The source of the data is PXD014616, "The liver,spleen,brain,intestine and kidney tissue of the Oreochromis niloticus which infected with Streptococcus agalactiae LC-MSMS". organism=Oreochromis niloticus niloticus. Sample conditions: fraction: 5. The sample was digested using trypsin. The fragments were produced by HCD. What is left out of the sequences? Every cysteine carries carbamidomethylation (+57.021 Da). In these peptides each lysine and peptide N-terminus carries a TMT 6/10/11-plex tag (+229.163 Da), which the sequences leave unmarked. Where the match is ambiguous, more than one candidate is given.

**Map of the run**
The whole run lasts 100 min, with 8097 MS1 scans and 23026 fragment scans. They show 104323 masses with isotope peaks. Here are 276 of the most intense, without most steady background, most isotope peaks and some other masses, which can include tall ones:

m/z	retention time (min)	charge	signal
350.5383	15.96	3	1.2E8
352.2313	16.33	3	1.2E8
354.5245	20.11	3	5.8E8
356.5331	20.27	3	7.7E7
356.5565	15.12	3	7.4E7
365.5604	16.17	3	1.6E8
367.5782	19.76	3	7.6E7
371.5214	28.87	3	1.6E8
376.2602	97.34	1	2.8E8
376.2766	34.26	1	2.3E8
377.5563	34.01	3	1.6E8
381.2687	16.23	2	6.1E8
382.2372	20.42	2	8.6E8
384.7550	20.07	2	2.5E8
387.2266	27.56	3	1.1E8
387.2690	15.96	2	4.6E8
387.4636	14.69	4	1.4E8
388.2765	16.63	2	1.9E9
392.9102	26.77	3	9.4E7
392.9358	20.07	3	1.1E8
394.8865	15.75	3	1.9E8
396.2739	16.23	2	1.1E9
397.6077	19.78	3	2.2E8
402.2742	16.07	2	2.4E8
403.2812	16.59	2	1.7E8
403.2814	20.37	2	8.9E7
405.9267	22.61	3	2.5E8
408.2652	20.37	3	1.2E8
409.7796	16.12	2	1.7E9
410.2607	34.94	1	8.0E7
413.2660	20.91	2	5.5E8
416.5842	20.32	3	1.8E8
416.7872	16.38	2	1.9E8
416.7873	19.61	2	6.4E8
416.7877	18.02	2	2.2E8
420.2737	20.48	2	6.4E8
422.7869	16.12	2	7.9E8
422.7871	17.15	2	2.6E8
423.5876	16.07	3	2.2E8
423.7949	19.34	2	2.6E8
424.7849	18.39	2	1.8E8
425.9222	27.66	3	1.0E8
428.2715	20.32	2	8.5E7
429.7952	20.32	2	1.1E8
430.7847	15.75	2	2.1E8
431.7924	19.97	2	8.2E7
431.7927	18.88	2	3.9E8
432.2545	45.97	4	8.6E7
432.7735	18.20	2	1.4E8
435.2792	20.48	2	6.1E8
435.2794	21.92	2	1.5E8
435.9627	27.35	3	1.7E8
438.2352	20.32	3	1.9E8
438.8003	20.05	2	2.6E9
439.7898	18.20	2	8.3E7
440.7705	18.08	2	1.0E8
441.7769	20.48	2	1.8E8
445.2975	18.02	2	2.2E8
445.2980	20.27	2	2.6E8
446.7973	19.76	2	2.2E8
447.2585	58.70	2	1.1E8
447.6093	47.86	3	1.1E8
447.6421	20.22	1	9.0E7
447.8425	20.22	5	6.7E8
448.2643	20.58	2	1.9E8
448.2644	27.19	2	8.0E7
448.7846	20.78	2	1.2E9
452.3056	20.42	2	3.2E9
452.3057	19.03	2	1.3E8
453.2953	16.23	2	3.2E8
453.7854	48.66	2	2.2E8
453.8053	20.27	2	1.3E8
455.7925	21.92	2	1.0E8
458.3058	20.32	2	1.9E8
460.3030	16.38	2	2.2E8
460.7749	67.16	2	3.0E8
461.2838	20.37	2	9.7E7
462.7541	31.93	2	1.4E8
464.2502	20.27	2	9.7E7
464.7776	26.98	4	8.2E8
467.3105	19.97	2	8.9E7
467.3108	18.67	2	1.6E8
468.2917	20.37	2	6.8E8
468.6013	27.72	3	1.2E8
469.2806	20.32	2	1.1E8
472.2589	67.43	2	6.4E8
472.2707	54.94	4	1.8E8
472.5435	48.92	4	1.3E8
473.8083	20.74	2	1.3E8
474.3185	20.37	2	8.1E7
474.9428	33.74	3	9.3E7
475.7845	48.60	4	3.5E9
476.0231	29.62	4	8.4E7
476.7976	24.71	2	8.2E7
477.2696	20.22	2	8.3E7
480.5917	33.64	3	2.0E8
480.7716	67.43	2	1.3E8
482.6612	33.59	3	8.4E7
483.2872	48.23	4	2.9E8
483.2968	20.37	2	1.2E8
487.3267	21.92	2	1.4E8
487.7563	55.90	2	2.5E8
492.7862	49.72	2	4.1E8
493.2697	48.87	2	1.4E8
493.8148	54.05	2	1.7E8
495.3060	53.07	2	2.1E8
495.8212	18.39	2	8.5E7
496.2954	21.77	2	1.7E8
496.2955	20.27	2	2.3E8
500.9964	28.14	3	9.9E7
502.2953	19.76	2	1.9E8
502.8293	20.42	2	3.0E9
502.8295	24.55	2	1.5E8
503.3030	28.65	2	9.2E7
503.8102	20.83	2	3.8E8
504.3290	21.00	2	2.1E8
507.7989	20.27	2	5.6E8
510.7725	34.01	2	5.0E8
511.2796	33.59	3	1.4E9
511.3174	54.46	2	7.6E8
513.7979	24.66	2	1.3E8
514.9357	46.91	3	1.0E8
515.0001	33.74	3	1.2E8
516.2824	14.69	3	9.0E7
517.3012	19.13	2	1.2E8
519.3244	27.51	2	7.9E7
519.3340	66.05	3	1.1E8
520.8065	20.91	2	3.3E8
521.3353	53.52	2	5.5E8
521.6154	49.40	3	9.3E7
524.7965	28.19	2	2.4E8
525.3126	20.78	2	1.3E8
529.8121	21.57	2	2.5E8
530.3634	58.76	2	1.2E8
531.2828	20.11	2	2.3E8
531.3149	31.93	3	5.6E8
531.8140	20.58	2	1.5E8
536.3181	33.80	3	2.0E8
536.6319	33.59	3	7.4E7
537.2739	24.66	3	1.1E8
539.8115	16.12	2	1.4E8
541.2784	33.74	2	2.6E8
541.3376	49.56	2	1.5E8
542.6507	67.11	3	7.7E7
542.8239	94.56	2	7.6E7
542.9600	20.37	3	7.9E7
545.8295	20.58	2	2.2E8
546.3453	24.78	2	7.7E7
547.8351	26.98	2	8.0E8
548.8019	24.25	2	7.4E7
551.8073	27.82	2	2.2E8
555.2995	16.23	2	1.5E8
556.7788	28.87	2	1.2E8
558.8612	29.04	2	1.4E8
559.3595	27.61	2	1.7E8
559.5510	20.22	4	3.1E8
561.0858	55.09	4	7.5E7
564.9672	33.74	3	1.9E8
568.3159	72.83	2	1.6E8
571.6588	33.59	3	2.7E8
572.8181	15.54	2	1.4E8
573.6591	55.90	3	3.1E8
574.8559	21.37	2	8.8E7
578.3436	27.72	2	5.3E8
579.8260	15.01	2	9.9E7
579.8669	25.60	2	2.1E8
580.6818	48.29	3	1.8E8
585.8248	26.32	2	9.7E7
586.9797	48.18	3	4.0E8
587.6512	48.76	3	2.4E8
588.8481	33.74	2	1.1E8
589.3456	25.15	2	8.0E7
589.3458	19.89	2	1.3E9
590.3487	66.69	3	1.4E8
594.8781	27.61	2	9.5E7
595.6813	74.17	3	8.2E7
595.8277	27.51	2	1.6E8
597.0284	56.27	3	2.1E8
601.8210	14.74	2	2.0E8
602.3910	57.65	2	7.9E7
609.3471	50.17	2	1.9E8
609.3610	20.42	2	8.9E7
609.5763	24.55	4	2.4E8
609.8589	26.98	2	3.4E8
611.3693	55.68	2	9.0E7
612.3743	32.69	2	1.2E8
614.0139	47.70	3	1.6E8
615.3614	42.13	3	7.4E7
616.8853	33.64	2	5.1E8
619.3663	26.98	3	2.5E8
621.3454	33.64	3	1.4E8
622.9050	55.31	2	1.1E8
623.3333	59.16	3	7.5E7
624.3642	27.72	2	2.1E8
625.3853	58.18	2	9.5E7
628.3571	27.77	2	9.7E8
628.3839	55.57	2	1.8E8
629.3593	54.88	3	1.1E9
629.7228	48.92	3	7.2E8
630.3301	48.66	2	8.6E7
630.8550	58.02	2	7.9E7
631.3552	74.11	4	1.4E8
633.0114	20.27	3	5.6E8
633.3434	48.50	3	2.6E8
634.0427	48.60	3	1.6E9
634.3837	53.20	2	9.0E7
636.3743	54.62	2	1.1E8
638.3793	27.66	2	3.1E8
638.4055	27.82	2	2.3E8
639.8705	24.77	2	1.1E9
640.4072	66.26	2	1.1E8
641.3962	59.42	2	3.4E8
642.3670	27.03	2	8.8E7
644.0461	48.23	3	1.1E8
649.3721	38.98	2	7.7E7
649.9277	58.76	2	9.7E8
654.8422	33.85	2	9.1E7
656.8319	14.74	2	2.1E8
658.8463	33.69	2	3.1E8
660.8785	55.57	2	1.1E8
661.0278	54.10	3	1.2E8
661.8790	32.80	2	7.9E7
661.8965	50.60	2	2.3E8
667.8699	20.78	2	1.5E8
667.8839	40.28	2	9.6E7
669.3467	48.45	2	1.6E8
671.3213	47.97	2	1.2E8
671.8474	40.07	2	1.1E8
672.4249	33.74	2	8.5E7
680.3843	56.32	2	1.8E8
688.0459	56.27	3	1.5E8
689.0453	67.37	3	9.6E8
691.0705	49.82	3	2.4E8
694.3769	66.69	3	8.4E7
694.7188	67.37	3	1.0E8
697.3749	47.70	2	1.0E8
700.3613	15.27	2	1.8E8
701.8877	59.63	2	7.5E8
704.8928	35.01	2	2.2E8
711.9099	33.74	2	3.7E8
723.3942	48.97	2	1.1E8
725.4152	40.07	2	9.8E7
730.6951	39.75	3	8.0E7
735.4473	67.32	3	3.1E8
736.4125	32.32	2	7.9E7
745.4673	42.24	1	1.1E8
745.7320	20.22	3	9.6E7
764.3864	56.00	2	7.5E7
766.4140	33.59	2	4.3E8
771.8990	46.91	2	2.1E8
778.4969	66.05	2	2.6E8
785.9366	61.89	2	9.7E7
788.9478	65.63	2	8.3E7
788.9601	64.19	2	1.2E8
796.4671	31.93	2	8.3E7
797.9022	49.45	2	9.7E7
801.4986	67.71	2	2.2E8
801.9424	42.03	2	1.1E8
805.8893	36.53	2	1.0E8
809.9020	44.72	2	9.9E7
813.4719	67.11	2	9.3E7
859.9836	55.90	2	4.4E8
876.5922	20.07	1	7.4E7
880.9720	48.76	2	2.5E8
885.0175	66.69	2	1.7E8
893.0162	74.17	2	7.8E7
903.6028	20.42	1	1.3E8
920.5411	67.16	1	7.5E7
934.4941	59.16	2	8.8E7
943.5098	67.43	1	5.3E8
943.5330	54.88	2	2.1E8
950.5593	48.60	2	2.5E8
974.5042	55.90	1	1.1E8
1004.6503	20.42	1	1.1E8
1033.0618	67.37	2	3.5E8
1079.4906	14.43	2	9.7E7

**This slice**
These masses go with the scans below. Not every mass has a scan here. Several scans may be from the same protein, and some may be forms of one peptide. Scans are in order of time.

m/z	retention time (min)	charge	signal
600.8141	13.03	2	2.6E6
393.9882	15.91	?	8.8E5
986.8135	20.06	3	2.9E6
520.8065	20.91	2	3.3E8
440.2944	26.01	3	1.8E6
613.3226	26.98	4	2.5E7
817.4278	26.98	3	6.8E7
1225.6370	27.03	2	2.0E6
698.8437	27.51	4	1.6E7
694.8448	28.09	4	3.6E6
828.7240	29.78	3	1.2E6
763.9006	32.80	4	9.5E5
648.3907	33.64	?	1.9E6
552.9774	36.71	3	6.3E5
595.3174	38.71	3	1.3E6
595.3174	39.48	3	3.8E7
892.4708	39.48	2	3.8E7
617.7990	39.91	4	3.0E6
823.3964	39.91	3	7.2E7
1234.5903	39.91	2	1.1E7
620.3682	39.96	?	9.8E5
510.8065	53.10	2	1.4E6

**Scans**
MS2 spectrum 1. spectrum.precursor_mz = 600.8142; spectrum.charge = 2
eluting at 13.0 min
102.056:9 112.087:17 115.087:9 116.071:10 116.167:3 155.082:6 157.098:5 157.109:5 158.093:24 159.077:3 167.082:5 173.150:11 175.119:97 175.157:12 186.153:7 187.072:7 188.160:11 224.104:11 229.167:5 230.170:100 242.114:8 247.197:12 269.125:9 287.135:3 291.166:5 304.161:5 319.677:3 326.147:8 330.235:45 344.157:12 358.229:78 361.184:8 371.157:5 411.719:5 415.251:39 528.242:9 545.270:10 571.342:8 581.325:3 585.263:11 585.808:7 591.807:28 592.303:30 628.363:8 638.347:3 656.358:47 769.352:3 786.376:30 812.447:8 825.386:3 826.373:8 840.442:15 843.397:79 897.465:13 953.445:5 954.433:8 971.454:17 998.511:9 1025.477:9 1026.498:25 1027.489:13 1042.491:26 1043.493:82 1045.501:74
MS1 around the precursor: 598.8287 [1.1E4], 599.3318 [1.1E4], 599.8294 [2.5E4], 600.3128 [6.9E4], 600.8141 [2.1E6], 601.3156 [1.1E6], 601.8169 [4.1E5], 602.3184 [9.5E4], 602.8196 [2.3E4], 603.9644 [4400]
Marked peaks:
tag ion	230.170
y1	175.119
y9	843.397
b1	358.229
b5	656.358
a1	330.235
b2	415.251
y8	786.376
prec-NH3(2+)	592.303
prec-H2O(2+)	591.807
b9	1026.498
y1-NH3	158.093
imm R-NH3	112.087
b7	840.442
b8	897.465
y3-NH3	344.157
y6-NH3	585.263
internal GPS-H2O	224.104
y5	545.270
y5-NH3	528.242
a9	998.511
imm E	102.056
y9-NH3	826.373
internal GPS	242.114
y3	361.184
a7	812.447
a5	628.363
internal GE	187.072
internal GP	155.082
internal PSGE	371.157
y1-H2O	157.109
y2	304.161
b5-H2O	638.347
b4-H2O	581.325
y9-H2O	825.386
y2-NH3	287.135
y8-NH3	769.352
internal GE-CO	159.077
Putative peptide: QGPSGPSGER (99%)
Source protein: Collagen type I alpha 1 (COL1A1, G9M6I5)

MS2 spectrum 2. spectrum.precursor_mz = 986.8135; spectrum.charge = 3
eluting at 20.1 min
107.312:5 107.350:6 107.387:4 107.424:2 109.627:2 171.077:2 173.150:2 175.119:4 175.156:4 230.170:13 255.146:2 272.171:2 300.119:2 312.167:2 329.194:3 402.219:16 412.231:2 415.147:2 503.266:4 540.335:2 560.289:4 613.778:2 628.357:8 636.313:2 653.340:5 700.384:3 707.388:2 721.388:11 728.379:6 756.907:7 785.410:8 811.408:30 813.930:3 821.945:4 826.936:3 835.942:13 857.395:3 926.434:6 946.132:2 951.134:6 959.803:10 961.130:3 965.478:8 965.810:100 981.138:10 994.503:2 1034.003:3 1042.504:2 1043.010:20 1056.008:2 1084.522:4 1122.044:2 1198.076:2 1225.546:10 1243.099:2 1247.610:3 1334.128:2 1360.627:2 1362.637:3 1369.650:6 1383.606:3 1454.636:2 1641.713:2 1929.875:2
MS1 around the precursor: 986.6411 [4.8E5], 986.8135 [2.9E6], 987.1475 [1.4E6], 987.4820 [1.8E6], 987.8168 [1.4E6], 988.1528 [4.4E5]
Marked peaks:
y9-CH4SO	811.408
b2	402.219
tag ion	230.170
b14(2+)	835.942
b11(2+)	721.388
prec-NH3(3+)	981.138
prec-CH4SO(3+)	965.478
b9(2+)	628.357
b12(2+)	756.907
b6	728.379
y7-CH4SO	653.340
b3	503.266
y1	175.119
b4	560.289
y3	329.194
y9-H2O	857.395
b14-H2O(2+)	826.936
a6	700.384
b18-NH3(2+)	1034.003
y2-NH3	255.146
y3-NH3	312.167
internal P(ox)GE	300.119
y4-CH4SO	412.231
y2	272.171
b22-NH3(2+)	1198.076
Putative peptide: GDTGPAGP(ox)KGEAGTP(ox)GENGTP(ox)GAM(ox)GPR (75%) / something else (25%)
Source protein: Collagen type I alpha 1 (COL1A1, G9M6I5), if the peptide is right

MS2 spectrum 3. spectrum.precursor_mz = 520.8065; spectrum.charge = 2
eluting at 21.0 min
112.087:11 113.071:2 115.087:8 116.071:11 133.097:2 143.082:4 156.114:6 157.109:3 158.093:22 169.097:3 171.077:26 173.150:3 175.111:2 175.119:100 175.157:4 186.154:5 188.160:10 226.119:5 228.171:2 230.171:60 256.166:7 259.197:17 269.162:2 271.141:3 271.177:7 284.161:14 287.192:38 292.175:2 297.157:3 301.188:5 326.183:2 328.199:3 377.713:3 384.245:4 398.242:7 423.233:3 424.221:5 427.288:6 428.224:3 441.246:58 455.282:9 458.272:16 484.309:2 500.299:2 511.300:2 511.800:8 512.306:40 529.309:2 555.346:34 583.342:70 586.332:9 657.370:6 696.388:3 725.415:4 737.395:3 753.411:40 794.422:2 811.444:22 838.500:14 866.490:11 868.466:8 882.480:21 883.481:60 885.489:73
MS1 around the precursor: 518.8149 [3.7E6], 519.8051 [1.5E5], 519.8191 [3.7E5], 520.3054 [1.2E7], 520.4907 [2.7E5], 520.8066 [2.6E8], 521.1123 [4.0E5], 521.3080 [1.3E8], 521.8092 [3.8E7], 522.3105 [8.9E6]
Marked peaks:
y1	175.119
b5	583.342
tag ion	230.171
y4-NH3	441.246
b7	753.411
b4	512.306
b1	287.192
a5	555.346
internal P(ox)G	171.077
y1-NH3	158.093
a1	259.197
y4	458.272
internal P(ox)GL	284.161
a8	838.500
b8	866.490
imm R-NH3	112.087
y6	586.332
b3	455.282
prec-H2O(2+)	511.800
y2-NH3	271.177
y7	657.370
a3	427.288
internal PAG	226.119
internal P(ox)G-CO	143.082
a7	725.415
b2	384.245
y8-NH3	737.395
internal PAGA	297.157
internal PA	169.097
y8(2+)	377.713
y3-NH3	328.199
y1-H2O	157.109
b6	696.388
a4	484.309
y5	529.309
Putative peptide: GPAGAP(ox)GLR (90%)
Source protein: Collagen type I alpha 1 (COL1A1, G9M6I5)

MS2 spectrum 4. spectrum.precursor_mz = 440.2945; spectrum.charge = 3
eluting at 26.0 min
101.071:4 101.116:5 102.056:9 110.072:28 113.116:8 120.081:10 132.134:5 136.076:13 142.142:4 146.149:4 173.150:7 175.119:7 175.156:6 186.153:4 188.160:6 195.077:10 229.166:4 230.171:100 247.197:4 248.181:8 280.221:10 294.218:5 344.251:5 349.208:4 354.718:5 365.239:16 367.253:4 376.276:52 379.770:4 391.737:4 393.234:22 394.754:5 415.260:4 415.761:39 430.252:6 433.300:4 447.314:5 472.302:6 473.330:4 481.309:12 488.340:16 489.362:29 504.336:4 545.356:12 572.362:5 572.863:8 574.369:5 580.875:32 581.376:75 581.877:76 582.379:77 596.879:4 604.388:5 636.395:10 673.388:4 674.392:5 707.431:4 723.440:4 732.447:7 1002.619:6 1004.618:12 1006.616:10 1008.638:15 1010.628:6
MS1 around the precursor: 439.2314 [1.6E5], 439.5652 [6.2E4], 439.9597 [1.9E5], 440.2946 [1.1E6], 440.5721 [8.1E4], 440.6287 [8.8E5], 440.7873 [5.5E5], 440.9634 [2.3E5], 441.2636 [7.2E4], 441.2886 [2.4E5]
Marked peaks: -
Putative peptide: unassigned

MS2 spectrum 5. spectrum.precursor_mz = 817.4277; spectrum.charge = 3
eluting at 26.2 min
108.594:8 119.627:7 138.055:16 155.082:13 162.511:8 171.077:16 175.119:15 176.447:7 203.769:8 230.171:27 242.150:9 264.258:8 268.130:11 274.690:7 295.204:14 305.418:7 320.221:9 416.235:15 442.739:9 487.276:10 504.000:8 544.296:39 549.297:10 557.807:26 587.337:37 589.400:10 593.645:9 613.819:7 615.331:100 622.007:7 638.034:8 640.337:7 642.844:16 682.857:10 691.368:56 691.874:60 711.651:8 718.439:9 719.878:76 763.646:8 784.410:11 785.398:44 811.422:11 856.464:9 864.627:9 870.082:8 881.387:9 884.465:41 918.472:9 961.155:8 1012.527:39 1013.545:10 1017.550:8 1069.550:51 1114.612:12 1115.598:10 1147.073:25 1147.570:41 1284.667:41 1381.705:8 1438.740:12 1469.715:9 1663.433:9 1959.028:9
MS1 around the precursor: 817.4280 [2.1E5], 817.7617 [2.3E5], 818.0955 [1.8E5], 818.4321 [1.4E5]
Marked peaks:
b5	615.331
y12(2+)	719.878
y11(2+) 13C	691.874
y11(2+)	691.368
b10	1069.550
b7	785.398
y10	1284.667
b8	884.465
b4	544.296
b9	1012.527
a5	587.337
tag ion	230.171
y8(2+)	557.807
y10(2+)	642.844
internal P(ox)G	171.077
y1	175.119
b2	416.235
y3(2+)	295.204
internal GP	155.082
y12	1438.740
y8	1114.612
prec-H2O(3+)	811.422
internal GPP(ox)	268.130
y11-NH3(2+)	682.857
y3	589.400
y8-NH3(2+)	549.297
b3	487.276
y16(2+)	918.472
y4	718.439
y7	1017.550
y11	1381.705
Putative peptide: GEAGAP(ox)GVQGPP(ox)GPP(ox)GEEGKR (70%) / something else (30%)
Source protein: Collagen type I alpha 1 (COL1A1, G9M6I5), if the peptide is right

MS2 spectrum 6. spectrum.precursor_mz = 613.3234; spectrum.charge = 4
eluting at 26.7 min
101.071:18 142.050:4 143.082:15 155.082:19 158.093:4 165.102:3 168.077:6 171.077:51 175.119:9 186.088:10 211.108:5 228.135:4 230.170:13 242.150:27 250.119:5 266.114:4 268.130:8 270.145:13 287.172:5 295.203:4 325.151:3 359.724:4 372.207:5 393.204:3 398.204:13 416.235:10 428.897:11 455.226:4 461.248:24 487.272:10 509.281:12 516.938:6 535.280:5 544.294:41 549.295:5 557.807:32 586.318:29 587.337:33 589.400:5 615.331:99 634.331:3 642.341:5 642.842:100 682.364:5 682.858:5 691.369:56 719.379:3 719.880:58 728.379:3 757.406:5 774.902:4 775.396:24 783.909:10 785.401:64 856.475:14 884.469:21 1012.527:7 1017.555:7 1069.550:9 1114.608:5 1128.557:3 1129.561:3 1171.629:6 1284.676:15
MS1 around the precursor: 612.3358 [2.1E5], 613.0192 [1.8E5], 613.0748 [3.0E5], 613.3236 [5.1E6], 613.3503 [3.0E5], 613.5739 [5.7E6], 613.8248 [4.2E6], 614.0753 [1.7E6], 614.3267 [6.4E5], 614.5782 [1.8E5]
Marked peaks:
y10(2+)	642.842
b5	615.331
b7	785.401
y12(2+)	719.880
y11(2+)	691.369
internal P(ox)G	171.077
b4	544.294
a5	587.337
y8(2+)	557.807
y9(2+)	586.318
y13-NH3(2+)	775.396
y11(3+)	461.248
b8	884.469
internal GP	155.082
imm Q	101.071
y10	1284.676
internal P(ox)G-CO	143.082
a8	856.475
internal P(ox)GV	270.145
internal P(ox)GVQ	398.204
tag ion	230.170
y7(2+)	509.281
y10(3+)	428.897
y13(2+)	783.909
b2	416.235
internal QG	186.088
b3	487.272
y1	175.119
b10	1069.550
internal GPP(ox)	268.130
y7	1017.555
b9	1012.527
y9	1171.629
y3	589.400
y8-NH3(2+)	549.295
internal PP(ox)	211.108
y11-NH3(2+)	682.858
y11-H2O(2+)	682.364
y8	1114.608
y8(3+)	372.207
a7	757.406
y13-H2O(2+)	774.902
y4(2+)	359.724
internal P(ox)GVQG	455.226
y1-NH3	158.093
internal VQ	228.135
y3(2+)	295.203
y10-NH3(2+)	634.331
b6	728.379
internal GPP(ox)G	325.151
Putative peptide: GEAGAP(ox)GVQGPP(ox)GPP(ox)GEEGKR (75%) / something else (25%)
Source protein: Collagen type I alpha 1 (COL1A1, G9M6I5), if the peptide is right

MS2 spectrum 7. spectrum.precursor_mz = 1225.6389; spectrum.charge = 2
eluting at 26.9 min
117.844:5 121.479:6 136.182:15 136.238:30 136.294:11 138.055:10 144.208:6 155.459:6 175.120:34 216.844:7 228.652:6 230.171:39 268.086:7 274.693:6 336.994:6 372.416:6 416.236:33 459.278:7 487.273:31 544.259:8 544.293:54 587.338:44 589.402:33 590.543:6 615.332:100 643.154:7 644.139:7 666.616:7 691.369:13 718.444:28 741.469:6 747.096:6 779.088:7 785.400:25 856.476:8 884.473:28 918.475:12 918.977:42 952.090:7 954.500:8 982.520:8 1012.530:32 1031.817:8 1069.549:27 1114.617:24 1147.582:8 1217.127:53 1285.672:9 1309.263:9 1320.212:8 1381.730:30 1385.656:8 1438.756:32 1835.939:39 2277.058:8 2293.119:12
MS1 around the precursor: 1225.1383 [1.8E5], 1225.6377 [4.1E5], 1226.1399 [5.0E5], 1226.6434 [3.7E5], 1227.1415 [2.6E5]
Marked peaks:
b5	615.332
b4	544.293
prec-NH3(2+)	1217.127
a5	587.338
y16	1835.939
tag ion	230.171
y1	175.120
b2	416.236
y3	589.402
b9	1012.530
y12	1438.756
b3	487.273
y11	1381.730
y4	718.444
b8	884.473
b10	1069.549
b7	785.400
y8	1114.617
y11(2+)	691.369
y16(2+)	918.475
a8	856.476
y18(2+)	982.520
a3	459.278
Putative peptide: GEAGAP(ox)GVQGPP(ox)GPP(ox)GEEGKR (65%) / something else (35%)
Source protein: Collagen type I alpha 1 (COL1A1, G9M6I5), if the peptide is right

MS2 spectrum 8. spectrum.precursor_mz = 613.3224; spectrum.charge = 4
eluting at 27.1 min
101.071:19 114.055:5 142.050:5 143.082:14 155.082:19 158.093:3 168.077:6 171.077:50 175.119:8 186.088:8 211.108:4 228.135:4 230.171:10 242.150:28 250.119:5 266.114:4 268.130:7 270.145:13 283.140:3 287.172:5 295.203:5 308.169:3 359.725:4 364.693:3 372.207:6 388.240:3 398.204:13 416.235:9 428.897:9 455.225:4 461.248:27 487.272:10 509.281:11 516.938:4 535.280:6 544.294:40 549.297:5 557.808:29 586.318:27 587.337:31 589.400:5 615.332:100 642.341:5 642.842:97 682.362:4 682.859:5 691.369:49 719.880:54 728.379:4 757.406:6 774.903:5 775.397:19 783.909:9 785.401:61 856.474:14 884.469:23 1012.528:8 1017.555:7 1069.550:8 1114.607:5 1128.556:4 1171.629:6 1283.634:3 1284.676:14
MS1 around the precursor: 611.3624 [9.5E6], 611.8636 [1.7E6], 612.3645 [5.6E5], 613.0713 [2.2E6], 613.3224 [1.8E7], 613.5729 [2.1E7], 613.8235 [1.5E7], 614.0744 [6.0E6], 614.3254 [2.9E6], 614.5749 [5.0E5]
Marked peaks:
b5	615.332
y10(2+)	642.842
b7	785.401
y12(2+)	719.880
internal P(ox)G	171.077
y11(2+)	691.369
b4	544.294
a5	587.337
y8(2+)	557.808
y9(2+)	586.318
y11(3+)	461.248
b8	884.469
y13-NH3(2+)	775.397
internal GP	155.082
imm Q	101.071
y10	1284.676
internal P(ox)G-CO	143.082
a8	856.474
internal P(ox)GVQ	398.204
internal P(ox)GV	270.145
y7(2+)	509.281
b3	487.272
tag ion	230.171
b2	416.235
y10(3+)	428.897
y13(2+)	783.909
internal QG	186.088
y1	175.119
b10	1069.550
b9	1012.528
internal GPP(ox)	268.130
y7	1017.555
y9	1171.629
y8(3+)	372.207
a7	757.406
y8-NH3(2+)	549.297
y11-NH3(2+)	682.859
y8	1114.607
y3(2+)	295.203
y3	589.400
y13-H2O(2+)	774.903
y4(2+)	359.725
internal VQ	228.135
b6	728.379
y11-H2O(2+)	682.362
internal PP(ox)	211.108
internal P(ox)GVQG	455.225
y1-NH3	158.093
internal QGP	283.140
a2	388.240
Putative peptide: GEAGAP(ox)GVQGPP(ox)GPP(ox)GEEGKR (75%) / something else (25%)
Source protein: Collagen type I alpha 1 (COL1A1, G9M6I5), if the peptide is right

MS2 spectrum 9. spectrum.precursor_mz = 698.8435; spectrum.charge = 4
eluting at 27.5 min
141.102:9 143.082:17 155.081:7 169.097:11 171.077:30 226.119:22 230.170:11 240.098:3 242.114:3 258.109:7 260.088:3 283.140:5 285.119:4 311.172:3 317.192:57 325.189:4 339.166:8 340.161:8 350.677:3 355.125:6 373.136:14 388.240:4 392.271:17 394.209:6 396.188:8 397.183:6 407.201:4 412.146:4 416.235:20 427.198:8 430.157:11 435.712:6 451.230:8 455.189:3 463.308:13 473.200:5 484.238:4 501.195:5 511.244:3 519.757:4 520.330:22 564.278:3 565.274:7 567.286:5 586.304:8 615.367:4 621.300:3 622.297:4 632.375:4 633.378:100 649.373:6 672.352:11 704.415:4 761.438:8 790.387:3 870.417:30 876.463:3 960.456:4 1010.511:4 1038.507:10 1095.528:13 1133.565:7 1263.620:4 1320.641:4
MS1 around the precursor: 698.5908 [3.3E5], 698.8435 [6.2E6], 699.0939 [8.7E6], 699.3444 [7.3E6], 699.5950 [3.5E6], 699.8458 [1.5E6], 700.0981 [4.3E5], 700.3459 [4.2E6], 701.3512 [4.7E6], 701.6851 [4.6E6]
Marked peaks: -
Putative peptide: unknown

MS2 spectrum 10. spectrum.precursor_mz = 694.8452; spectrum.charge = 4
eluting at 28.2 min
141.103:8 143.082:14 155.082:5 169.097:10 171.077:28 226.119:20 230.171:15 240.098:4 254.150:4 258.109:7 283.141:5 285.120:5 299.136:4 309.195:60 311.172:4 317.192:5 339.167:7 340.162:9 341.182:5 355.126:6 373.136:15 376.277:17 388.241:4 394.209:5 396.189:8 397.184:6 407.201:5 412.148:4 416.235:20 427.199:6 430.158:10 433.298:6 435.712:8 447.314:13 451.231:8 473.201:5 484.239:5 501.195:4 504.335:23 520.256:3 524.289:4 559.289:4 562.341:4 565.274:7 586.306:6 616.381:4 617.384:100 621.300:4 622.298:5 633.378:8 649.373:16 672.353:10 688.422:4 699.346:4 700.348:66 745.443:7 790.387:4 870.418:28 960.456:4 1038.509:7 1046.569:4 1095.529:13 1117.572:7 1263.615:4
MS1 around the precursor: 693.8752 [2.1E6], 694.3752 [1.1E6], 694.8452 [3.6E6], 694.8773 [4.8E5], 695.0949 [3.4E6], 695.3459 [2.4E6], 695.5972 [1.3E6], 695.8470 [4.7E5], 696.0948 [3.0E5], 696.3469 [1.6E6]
Marked peaks:
y4	617.384
b5	700.348
y4(2+)	309.195
internal P(ox)G	171.077
b7	870.418
y3	504.335
b2	416.235
internal GPA	226.119
y1	376.277
tag ion	230.171
internal P(ox)GSD	373.136
internal P(ox)G-CO	143.082
b10	1095.529
y2	447.314
internal PA	169.097
a5	672.353
internal P(ox)GSDG	430.158
internal PAGN	340.162
internal PAGPAG	451.231
internal PA-CO	141.103
internal P(ox)GPAG	396.189
y6	745.443
y10	1117.572
b9	1038.509
internal P(ox)GPA	339.167
internal P(ox)GS	258.109
b4	586.306
internal GP	155.082
internal PAGPA	394.209
internal P(ox)GN	285.120
internal GPAG	283.141
internal P(ox)GSDGA	501.195
internal GAP(ox)G	299.136
y10(2+)	559.289
a2	388.241
b12	1263.615
y5	688.422
internal P(ox)GS-H2O	240.098
Putative peptide: GEP(ox)GNP(ox)GPAGPAGPAGNP(ox)GSDGAP(ox)GAK (75%) / something else (25%)
Source protein: Collagen type I alpha 1 (COL1A1, G9M6I5), if the peptide is right

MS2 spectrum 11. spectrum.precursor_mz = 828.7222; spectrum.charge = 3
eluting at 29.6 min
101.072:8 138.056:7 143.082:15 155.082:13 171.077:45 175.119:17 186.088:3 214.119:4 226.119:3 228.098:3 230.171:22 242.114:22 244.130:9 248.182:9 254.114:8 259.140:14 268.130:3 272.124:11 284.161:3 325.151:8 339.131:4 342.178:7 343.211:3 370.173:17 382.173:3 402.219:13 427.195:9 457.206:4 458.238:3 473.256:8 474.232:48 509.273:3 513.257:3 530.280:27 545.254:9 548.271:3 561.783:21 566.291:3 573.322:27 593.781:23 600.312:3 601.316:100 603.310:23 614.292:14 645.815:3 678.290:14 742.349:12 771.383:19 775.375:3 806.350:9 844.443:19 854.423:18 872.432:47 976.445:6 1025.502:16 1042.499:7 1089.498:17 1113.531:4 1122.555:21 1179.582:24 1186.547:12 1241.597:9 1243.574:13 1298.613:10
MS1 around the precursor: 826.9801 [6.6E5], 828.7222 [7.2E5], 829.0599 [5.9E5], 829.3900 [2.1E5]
Marked peaks:
b5	601.316
y4	474.232
b8	872.432
internal P(ox)G	171.077
a5	573.322
b4	530.280
y12-CH4SO	1179.582
y11(2+)	593.781
internal GAP(ox)	242.114
tag ion	230.171
y11-CH4SO(2+)	561.783
y11-CH4SO	1122.555
b7	771.383
a8	844.443
b8-H2O	854.423
y10	1089.498
y1	175.119
internal P(ox)GAQ	370.173
y10-CH4SO	1025.502
internal P(ox)G-CO	143.082
y6	678.290
y6-CH4SO	614.292
b2	402.219
y12	1243.574
internal GP	155.082
y11	1186.547
y7-CH4SO	742.349
internal P(ox)GT	272.124
b13	1298.613
b12	1241.597
y10(2+)	545.254
internal P(ox)GAQG	427.195
y7	806.350
internal P(ox)GT-H2O	254.114
b3	473.256
internal GPP(ox)G	325.151
imm Q	101.072
b10	1042.499
y9	976.445
y4-NH3	457.206
b11	1113.531
internal P(ox)GL	284.161
internal PP(ox)GLQ	509.273
y10-CH4SO(2+)	513.257
internal GPP(ox)	268.130
internal QG	186.088
internal PP(ox)GLQG	566.291
Putative peptide: GDAGAP(ox)GTP(ox)GAQGPP(ox)GLQGM(ox)P(ox)GER (40%) / something else (60%)
Source protein: Collagen type I alpha 1 (COL1A1, G9M6I5), if the peptide is right

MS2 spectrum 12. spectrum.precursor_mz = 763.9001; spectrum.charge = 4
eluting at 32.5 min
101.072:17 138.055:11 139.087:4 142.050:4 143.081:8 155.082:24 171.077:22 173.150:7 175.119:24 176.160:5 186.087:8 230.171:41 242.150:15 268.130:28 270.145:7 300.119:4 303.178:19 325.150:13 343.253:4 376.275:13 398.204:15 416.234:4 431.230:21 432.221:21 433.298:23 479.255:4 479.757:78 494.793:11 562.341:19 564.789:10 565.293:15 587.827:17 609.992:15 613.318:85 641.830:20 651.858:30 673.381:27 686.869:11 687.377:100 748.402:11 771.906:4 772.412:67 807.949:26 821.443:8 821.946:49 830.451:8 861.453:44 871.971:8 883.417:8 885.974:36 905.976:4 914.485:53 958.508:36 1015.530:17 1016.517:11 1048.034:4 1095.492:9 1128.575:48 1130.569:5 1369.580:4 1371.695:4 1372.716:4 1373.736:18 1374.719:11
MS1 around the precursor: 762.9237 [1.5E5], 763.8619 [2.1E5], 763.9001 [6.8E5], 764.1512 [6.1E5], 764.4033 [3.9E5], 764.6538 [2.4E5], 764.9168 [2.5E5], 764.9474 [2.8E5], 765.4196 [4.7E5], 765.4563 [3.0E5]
Marked peaks: -
Putative peptide: unassigned

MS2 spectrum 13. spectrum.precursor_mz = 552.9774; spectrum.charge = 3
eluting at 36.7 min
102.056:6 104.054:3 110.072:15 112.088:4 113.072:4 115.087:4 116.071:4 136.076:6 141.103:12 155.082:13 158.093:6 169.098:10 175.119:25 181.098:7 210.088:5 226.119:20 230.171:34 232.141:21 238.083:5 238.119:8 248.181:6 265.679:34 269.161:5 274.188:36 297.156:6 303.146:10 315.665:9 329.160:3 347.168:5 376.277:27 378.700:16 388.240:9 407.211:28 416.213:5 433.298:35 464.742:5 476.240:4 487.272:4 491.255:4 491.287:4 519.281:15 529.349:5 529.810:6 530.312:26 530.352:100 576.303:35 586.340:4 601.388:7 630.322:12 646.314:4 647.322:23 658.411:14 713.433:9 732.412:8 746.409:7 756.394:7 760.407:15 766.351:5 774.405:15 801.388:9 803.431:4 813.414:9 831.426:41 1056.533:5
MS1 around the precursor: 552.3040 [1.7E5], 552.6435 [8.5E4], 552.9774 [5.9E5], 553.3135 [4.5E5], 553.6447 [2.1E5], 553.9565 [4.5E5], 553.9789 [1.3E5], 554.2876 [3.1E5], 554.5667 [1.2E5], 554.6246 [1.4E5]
Marked peaks:
y3	530.352
b7	831.426
y2	433.298
b4	576.303
y3(2+)	265.679
tag ion	230.171
y1	376.277
internal GPA	226.119
b6	774.405
b3	519.281
y5	658.411
internal GP	155.082
internal PA-CO	141.103
internal PA	169.098
b7-H2O	813.414
b2	388.240
b6-H2O	756.394
y4	601.388
a6	746.409
internal PAGA	297.156
b10	1056.533
a3	491.287
a7	803.431
imm M	104.054
Putative peptide: GTMGPTGPAGAPGK (99%)
Source protein: Collagen type I alpha 1 (COL1A1, G9M6I5)

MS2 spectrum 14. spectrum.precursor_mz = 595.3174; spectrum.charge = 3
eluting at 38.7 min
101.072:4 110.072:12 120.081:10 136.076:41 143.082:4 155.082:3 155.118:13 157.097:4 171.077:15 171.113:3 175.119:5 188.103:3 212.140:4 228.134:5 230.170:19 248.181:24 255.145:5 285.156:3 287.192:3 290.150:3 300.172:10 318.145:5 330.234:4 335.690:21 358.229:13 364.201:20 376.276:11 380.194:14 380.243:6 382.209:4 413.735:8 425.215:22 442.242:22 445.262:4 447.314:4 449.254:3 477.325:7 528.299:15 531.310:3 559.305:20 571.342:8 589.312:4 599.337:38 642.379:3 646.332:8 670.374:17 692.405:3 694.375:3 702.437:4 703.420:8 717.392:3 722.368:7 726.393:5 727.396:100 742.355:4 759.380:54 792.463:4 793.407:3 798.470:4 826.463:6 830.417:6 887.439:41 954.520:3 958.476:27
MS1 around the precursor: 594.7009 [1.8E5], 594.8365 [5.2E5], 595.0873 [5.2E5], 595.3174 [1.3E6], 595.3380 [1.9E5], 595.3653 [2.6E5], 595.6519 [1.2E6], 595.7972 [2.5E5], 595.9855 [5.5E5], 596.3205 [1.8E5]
Marked peaks:
b7	727.396
y7	759.380
y9	887.439
b5	599.337
y10	958.476
y4-NH3	425.215
y4	442.242
tag ion	230.170
b6	670.374
internal P(ox)G	171.077
b4	528.299
y7(2+)	380.194
b2	358.229
imm F	120.081
y6	646.332
a5	571.342
b8	826.463
y8	830.417
internal P(ox)GF	318.145
y2-NH3	255.145
internal AGV	228.134
y1	175.119
a8	798.470
internal AA	143.082
y5	589.312
y7-NH3	742.355
internal GV	157.097
a2	330.234
internal GVAG	285.156
a6	642.379
b1	287.192
b10	954.520
internal GP	155.082
internal VA	171.113
Putative peptide: GAP(ox)GAAGVAGAP(ox)GFP(ox)GPR (75%) / something else (25%)
Source protein: Collagen type I alpha 1 (COL1A1, G9M6I5), if the peptide is right

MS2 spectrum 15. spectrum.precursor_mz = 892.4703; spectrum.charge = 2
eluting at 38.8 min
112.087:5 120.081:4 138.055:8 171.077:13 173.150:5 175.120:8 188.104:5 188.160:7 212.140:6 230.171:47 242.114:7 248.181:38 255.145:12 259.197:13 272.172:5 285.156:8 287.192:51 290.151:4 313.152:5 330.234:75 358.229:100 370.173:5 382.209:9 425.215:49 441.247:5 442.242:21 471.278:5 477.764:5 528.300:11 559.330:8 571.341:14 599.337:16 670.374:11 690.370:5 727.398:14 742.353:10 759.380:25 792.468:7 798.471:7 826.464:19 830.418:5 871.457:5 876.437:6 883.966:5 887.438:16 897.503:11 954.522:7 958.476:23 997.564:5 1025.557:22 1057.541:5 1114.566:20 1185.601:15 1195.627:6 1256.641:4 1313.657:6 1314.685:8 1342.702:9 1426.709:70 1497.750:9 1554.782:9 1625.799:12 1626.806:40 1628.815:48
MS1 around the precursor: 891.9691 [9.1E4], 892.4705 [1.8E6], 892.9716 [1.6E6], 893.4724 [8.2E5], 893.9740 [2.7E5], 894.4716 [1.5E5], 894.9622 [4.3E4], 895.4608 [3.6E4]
Marked peaks:
b2	358.229
a2	330.234
y16	1426.709
b1	287.192
y4-NH3	425.215
tag ion	230.171
y7	759.380
y10	958.476
b11	1025.557
y4	442.242
y12	1114.566
b8	826.464
y9	887.438
b5	599.337
y13	1185.601
b7	727.398
a5	571.341
a1	259.197
internal P(ox)G	171.077
y2-NH3	255.145
b4	528.300
b6	670.374
b9	897.503
y7-NH3	742.353
b14	1342.702
y17	1497.750
y1	175.120
internal GVAG	285.156
b10	954.522
internal AP(ox)G	242.114
a8	798.471
b13	1195.627
y15	1313.657
internal AP(ox)GA	313.152
internal P(ox)GAAG	370.173
b3	471.278
a11	997.564
y8	830.418
imm R-NH3	112.087
y2	272.172
y11	1057.541
y14	1256.641
imm F	120.081
Putative peptide: GAP(ox)GAAGVAGAP(ox)GFP(ox)GPR (75%) / something else (25%)
Source protein: Collagen type I alpha 1 (COL1A1, G9M6I5), if the peptide is right

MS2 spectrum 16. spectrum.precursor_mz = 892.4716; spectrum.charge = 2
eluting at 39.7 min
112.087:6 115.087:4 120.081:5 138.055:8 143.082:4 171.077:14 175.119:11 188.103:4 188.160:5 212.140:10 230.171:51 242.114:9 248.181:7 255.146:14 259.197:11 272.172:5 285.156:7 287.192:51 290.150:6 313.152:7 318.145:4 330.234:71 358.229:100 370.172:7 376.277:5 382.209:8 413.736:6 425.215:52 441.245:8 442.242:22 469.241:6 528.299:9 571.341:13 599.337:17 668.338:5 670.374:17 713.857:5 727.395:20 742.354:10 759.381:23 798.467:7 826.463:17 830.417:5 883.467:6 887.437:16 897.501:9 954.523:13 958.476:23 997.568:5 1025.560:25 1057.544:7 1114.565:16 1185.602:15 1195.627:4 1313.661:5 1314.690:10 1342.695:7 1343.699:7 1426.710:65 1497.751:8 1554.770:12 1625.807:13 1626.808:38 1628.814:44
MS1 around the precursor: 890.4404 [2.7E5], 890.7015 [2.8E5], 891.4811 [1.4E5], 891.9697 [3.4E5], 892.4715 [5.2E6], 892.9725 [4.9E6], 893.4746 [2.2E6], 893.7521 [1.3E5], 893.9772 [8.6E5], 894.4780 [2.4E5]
Marked peaks:
b2	358.229
a2	330.234
y16	1426.710
y4-NH3	425.215
tag ion	230.171
b1	287.192
b11	1025.560
y7	759.381
y10	958.476
y4	442.242
b7	727.395
b8	826.463
b6	670.374
b5	599.337
y12	1114.565
y9	887.437
y13	1185.602
internal P(ox)G	171.077
y2-NH3	255.146
b10	954.523
a5	571.341
y1	175.119
a1	259.197
y7-NH3	742.354
internal AP(ox)G	242.114
b4	528.299
b9	897.501
y17	1497.751
internal AP(ox)GA	313.152
b14 13C	1343.699
internal GVAG	285.156
internal P(ox)GAAG	370.172
b14	1342.695
y11	1057.544
a8	798.467
imm R-NH3	112.087
prec-H2O(2+)	883.467
internal P(ox)GAAGV	469.241
y2	272.172
y15	1313.661
imm F	120.081
a11	997.568
y8	830.417
y16(2+)	713.857
b13	1195.627
internal P(ox)GF	318.145
internal AA-CO	115.087
internal AA	143.082
Putative peptide: GAP(ox)GAAGVAGAP(ox)GFP(ox)GPR (75%) / something else (25%)
Source protein: Collagen type I alpha 1 (COL1A1, G9M6I5), if the peptide is right

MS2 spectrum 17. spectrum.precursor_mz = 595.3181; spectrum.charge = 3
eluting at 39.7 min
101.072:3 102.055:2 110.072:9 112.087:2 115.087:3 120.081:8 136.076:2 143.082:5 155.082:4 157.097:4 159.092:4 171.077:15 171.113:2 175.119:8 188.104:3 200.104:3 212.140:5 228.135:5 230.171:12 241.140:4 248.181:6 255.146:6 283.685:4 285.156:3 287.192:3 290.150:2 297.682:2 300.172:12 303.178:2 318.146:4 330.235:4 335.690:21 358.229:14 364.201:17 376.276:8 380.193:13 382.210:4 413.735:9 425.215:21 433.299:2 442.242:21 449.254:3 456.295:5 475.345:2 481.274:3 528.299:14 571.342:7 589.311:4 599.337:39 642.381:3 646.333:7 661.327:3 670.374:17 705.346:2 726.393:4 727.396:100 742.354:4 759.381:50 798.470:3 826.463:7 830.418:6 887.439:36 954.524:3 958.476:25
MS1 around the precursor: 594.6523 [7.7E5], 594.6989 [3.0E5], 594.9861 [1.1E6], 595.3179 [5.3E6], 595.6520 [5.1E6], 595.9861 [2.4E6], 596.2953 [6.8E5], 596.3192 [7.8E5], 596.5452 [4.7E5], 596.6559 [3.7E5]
Marked peaks:
b7	727.396
y7	759.381
b5	599.337
y9	887.439
y10	958.476
y4	442.242
y4-NH3	425.215
b6	670.374
internal P(ox)G	171.077
b2	358.229
b4	528.299
y7(2+)	380.193
tag ion	230.171
imm F	120.081
y1	175.119
a5	571.342
b8	826.463
y6	646.333
y2-NH3	255.146
y8	830.418
internal AA	143.082
internal AGV	228.135
internal GV	157.097
y5	589.311
internal GP	155.082
a2	330.235
y7-NH3	742.354
internal P(ox)GF	318.146
a8	798.470
internal GVAG	285.156
a6	642.381
b10	954.524
b1	287.192
internal GAA	200.104
internal AA-CO	115.087
y16-NH3(2+)	705.346
imm R-NH3	112.087
internal VA	171.113
Putative peptide: GAP(ox)GAAGVAGAP(ox)GFP(ox)GPR (75%) / something else (25%)
Source protein: Collagen type I alpha 1 (COL1A1, G9M6I5), if the peptide is right

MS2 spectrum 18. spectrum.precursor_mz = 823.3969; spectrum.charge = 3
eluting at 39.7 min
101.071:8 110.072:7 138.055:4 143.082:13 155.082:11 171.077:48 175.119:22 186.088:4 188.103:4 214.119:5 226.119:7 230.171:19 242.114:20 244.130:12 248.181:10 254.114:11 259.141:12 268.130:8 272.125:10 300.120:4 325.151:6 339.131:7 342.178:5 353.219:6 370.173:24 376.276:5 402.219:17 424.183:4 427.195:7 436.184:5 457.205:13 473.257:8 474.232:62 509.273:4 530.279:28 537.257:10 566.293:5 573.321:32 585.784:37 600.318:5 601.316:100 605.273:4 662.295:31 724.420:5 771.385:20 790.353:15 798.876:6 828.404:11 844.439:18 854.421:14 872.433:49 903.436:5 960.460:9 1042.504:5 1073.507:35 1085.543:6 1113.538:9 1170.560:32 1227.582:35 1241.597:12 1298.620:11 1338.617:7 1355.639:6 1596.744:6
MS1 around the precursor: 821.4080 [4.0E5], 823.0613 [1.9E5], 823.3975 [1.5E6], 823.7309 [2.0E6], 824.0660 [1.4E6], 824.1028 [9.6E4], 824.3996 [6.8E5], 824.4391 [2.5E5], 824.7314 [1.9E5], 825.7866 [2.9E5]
Marked peaks:
b5	601.316
y4	474.232
b8	872.433
internal P(ox)G	171.077
y11(2+)	585.784
y12	1227.582
y10	1073.507
y11	1170.560
a5	573.321
y6	662.295
b4	530.279
internal P(ox)GAQ	370.173
y1	175.119
internal GAP(ox)	242.114
b7	771.385
tag ion	230.171
a8	844.439
b2	402.219
y7	790.353
b8-H2O	854.421
y4-NH3	457.205
internal P(ox)G-CO	143.082
b12	1241.597
internal P(ox)GT-H2O	254.114
internal GP	155.082
b13	1298.620
internal P(ox)GT	272.125
y10(2+)	537.257
y9	960.460
b11	1113.538
imm Q	101.071
internal GPP(ox)	268.130
b3	473.257
internal P(ox)GAQG	427.195
y13-NH3	1338.617
y16(2+)	798.876
y13	1355.639
y16	1596.744
internal GPP(ox)G	325.151
a11	1085.543
b10	1042.504
y8	903.436
internal PP(ox)GLQG	566.293
internal P(ox)GE	300.120
internal QG	186.088
internal PP(ox)GLQ	509.273
y5	605.273
Putative peptide: GDAGAP(ox)GTP(ox)GAQGPP(ox)GLQGMP(ox)GER (75%) / something else (25%)
Source protein: Collagen type I alpha 1 (COL1A1, G9M6I5), if the peptide is right

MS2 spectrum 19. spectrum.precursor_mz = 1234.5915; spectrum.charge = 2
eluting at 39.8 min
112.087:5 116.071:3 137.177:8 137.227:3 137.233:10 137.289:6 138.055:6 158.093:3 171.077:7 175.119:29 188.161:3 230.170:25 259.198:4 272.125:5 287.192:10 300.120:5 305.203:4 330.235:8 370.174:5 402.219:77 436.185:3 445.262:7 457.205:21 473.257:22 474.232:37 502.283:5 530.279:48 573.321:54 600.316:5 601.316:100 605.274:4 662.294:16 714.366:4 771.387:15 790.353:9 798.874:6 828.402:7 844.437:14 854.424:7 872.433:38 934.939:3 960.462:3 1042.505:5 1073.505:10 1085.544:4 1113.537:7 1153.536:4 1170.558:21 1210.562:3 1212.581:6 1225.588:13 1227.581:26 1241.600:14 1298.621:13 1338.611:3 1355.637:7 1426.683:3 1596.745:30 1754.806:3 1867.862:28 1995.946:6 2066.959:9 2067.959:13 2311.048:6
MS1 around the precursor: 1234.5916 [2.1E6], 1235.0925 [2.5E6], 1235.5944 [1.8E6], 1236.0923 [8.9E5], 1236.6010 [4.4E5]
Marked peaks:
b5	601.316
b2	402.219
a5	573.321
b4	530.279
b8	872.433
y4	474.232
y16	1596.745
y1	175.119
y19	1867.862
y12	1227.581
tag ion	230.170
b3	473.257
y4-NH3	457.205
y11	1170.558
y6	662.294
b7	771.387
b12	1241.600
a8	844.437
b13	1298.621
prec-H2O(2+)	1225.588
y22 13C	2067.959
y10	1073.505
b1	287.192
y7	790.353
y22	2066.959
a3	445.262
b8-H2O	854.424
internal P(ox)G	171.077
b11	1113.537
y13	1355.637
y16(2+)	798.874
internal P(ox)GE	300.120
b10	1042.505
a4	502.283
internal P(ox)GT	272.125
imm R-NH3	112.087
internal P(ox)GAQ	370.174
a11	1085.544
y5	605.274
y11-NH3	1153.536
a1	259.198
b6	714.366
y12-NH3	1210.562
y1-NH3	158.093
y9	960.462
y18	1754.806
y14	1426.683
y13-NH3	1338.611
Putative peptide: GDAGAP(ox)GTP(ox)GAQGPP(ox)GLQGMP(ox)GER (75%) / something else (25%)
Source protein: Collagen type I alpha 1 (COL1A1, G9M6I5), if the peptide is right

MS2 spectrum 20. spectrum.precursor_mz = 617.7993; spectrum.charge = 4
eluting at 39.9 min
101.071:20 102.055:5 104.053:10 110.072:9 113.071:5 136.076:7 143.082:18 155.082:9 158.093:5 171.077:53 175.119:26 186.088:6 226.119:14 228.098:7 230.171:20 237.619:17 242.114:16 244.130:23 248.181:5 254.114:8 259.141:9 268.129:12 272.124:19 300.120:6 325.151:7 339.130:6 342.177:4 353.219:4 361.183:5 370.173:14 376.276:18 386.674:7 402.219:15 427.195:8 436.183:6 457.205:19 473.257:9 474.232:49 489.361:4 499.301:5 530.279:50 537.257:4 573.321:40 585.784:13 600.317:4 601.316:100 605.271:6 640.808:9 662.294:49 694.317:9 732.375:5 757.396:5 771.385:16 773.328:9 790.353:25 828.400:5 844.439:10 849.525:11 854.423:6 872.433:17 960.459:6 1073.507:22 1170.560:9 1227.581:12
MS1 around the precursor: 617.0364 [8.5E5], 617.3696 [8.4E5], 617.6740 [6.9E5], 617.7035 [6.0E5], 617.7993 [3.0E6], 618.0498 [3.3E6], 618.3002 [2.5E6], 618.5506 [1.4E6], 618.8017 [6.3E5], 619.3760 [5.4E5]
Marked peaks:
b5	601.316
internal P(ox)G	171.077
b4	530.279
y4	474.232
y6	662.294
a5	573.321
y1	175.119
y7	790.353
y10	1073.507
imm Q	101.071
tag ion	230.171
internal P(ox)GT	272.124
y4-NH3	457.205
internal P(ox)G-CO	143.082
b8	872.433
y4(2+)	237.619
internal GAP(ox)	242.114
b7	771.385
b2	402.219
internal P(ox)GAQ	370.173
y11(2+)	585.784
internal GPP(ox)	268.129
y12	1227.581
imm M	104.053
a8	844.439
b3	473.257
y7-NH3	773.328
y11	1170.560
internal GP	155.082
internal P(ox)GT-H2O	254.114
internal P(ox)GAQG	427.195
internal GPP(ox)G	325.151
y7-H2O(2+)	386.674
y5	605.271
y9	960.459
internal QG	186.088
b8-H2O	854.423
internal P(ox)GE	300.120
y3	361.183
y1-NH3	158.093
imm E	102.055
y10(2+)	537.257
Putative peptide: GDAGAP(ox)GTP(ox)GAQGPP(ox)GLQGMP(ox)GER (75%) / something else (25%)
Source protein: Collagen type I alpha 1 (COL1A1, G9M6I5), if the peptide is right

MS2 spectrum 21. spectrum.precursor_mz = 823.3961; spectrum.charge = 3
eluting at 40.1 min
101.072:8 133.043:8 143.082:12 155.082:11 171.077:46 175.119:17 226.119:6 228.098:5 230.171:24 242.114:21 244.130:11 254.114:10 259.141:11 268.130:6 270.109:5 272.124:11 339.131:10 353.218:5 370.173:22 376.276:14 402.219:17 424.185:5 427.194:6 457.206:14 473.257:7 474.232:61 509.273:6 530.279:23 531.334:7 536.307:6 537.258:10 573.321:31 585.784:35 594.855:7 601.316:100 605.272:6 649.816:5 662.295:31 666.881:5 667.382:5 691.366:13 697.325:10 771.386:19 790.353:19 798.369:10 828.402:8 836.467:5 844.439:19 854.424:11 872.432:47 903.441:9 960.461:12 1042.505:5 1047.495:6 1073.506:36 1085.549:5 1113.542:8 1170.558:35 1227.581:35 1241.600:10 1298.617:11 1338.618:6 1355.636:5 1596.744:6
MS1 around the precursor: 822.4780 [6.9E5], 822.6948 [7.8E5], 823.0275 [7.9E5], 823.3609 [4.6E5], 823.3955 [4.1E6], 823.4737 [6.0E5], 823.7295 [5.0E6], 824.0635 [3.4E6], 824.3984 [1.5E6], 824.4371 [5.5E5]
Marked peaks:
b5	601.316
y4	474.232
b8	872.432
internal P(ox)G	171.077
y10	1073.506
y12	1227.581
y11	1170.558
y11(2+)	585.784
y6	662.295
a5	573.321
tag ion	230.171
b4	530.279
internal P(ox)GAQ	370.173
internal GAP(ox)	242.114
b7	771.386
a8	844.439
y7	790.353
y1	175.119
b2	402.219
y4-NH3	457.206
y9	960.461
internal P(ox)G-CO	143.082
internal GP	155.082
b8-H2O	854.424
b13	1298.617
internal P(ox)GT	272.124
internal P(ox)GT-H2O	254.114
y10(2+)	537.258
b12	1241.600
y8	903.441
imm Q	101.072
b11	1113.542
b3	473.257
internal P(ox)GAQG	427.194
internal GPP(ox)	268.130
internal PP(ox)GLQ	509.273
y5	605.272
y16	1596.744
y13-NH3	1338.618
a11	1085.549
y13	1355.636
b10	1042.505
Putative peptide: GDAGAP(ox)GTP(ox)GAQGPP(ox)GLQGMP(ox)GER (75%) / something else (25%)
Source protein: Collagen type I alpha 1 (COL1A1, G9M6I5), if the peptide is right

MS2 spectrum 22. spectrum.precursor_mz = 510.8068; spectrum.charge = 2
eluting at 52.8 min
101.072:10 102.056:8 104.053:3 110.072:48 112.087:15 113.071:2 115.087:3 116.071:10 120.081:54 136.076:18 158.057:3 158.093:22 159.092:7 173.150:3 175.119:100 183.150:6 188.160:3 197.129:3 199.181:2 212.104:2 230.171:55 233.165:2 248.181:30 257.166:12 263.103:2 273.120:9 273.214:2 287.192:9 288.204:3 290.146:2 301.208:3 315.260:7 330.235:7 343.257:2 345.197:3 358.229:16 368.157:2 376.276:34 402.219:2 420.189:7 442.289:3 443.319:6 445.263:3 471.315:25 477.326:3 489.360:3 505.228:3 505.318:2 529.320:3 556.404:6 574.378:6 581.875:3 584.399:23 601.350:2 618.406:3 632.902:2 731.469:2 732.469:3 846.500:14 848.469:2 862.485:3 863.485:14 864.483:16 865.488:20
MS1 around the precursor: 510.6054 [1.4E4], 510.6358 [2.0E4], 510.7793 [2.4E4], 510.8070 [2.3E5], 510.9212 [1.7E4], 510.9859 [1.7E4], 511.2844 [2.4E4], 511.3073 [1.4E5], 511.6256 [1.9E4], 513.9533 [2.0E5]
Marked peaks:
y1	175.119
tag ion	230.171
imm F	120.081
b3	471.315
b4	584.399
y1-NH3	158.093
b2	358.229
imm R-NH3	112.087
b6	846.500
y2-NH3	273.120
b1	287.192
y3-NH3	420.189
a2	330.235
a3	443.319
a4	556.404
internal FD	263.103
y2	290.146
b5	731.469
Putative peptide: GALLFDR (95%)
Source protein: deoxyribonuclease II (DNASE2B, I3JKE3)

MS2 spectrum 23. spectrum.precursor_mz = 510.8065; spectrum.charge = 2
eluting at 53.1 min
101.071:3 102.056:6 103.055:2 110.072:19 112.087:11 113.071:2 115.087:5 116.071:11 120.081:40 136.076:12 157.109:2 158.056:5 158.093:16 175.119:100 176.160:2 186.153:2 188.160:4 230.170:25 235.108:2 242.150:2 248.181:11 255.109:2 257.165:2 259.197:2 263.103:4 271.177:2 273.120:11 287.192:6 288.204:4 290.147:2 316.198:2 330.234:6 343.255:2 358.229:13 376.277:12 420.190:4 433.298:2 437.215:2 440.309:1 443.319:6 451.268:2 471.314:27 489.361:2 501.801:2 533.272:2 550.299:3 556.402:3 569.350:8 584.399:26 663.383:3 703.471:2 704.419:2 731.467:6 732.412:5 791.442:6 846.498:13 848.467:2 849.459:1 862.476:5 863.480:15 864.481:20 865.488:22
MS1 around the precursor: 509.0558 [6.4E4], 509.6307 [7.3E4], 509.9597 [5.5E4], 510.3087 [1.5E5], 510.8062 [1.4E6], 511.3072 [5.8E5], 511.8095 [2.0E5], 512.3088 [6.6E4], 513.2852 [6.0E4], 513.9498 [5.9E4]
Same precursor as scan 22 and at about the same time. Shared peaks include scan 22's b1, b2, b3, b4, b5, b6, y1 and y2.
Marked peaks:
y1	175.119
imm F	120.081
b3	471.314
b4	584.399
tag ion	230.170
y1-NH3	158.093
b6	846.498
b2	358.229
y2-NH3	273.120
imm R-NH3	112.087
b1	287.192
a2	330.234
a3	443.319
b5	731.467
y3-NH3	420.190
internal FD	263.103
y5	663.383
y4	550.299
a4	556.402
y2	290.147
prec-H2O(2+)	501.801
y3	437.215
a1	259.197
internal FD-CO	235.108
y1-H2O	157.109
a5	703.471
y4-NH3	533.272
Putative peptide: GALLFDR (99%)
Source protein: deoxyribonuclease II (DNASE2B, I3JKE3)

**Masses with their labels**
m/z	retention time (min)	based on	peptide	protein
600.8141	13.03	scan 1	QGPSGPSGER	COL1A1
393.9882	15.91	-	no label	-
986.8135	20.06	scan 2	GDTGPAGP(ox)KGEAGTP(ox)GENGTP(ox)GAM(ox)GPR (uncertain)	COL1A1, if the peptide is right
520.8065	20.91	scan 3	GPAGAP(ox)GLR	COL1A1
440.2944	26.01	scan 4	no label	-
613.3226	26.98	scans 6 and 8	GEAGAP(ox)GVQGPP(ox)GPP(ox)GEEGKR (uncertain)	COL1A1, if the peptide is right
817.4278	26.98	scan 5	GEAGAP(ox)GVQGPP(ox)GPP(ox)GEEGKR (uncertain)	COL1A1, if the peptide is right
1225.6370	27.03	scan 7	GEAGAP(ox)GVQGPP(ox)GPP(ox)GEEGKR (uncertain)	COL1A1, if the peptide is right
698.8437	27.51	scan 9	no label	-
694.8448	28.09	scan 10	GEP(ox)GNP(ox)GPAGPAGPAGNP(ox)GSDGAP(ox)GAK (uncertain)	COL1A1, if the peptide is right
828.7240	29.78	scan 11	GDAGAP(ox)GTP(ox)GAQGPP(ox)GLQGM(ox)P(ox)GER (only a guess)	COL1A1, if the peptide is right
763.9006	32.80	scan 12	no label	-
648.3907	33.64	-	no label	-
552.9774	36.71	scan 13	GTMGPTGPAGAPGK	COL1A1
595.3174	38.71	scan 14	GAP(ox)GAAGVAGAP(ox)GFP(ox)GPR (uncertain)	COL1A1, if the peptide is right
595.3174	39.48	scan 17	GAP(ox)GAAGVAGAP(ox)GFP(ox)GPR (uncertain)	COL1A1, if the peptide is right
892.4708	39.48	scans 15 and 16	GAP(ox)GAAGVAGAP(ox)GFP(ox)GPR (uncertain)	COL1A1, if the peptide is right
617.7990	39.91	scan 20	GDAGAP(ox)GTP(ox)GAQGPP(ox)GLQGMP(ox)GER (uncertain)	COL1A1, if the peptide is right
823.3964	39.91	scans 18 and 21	GDAGAP(ox)GTP(ox)GAQGPP(ox)GLQGMP(ox)GER (uncertain)	COL1A1, if the peptide is right
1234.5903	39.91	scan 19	GDAGAP(ox)GTP(ox)GAQGPP(ox)GLQGMP(ox)GER (uncertain)	COL1A1, if the peptide is right
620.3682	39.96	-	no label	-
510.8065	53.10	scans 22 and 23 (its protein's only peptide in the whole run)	GALLFDR	DNASE2B (rests on one peptide)

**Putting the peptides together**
- Scans 1, 3 and 13: 3 peptides of Collagen type I alpha 1 (COL1A1, G9M6I5). These scans cover residues 583-596, 969-978 and 1069-1077 of its 1447 residues. Scans 2, 5, 6, 7, 8, 10, 11, 14, 15, 16, 17, 18, 19, 20 and 21 may belong here too.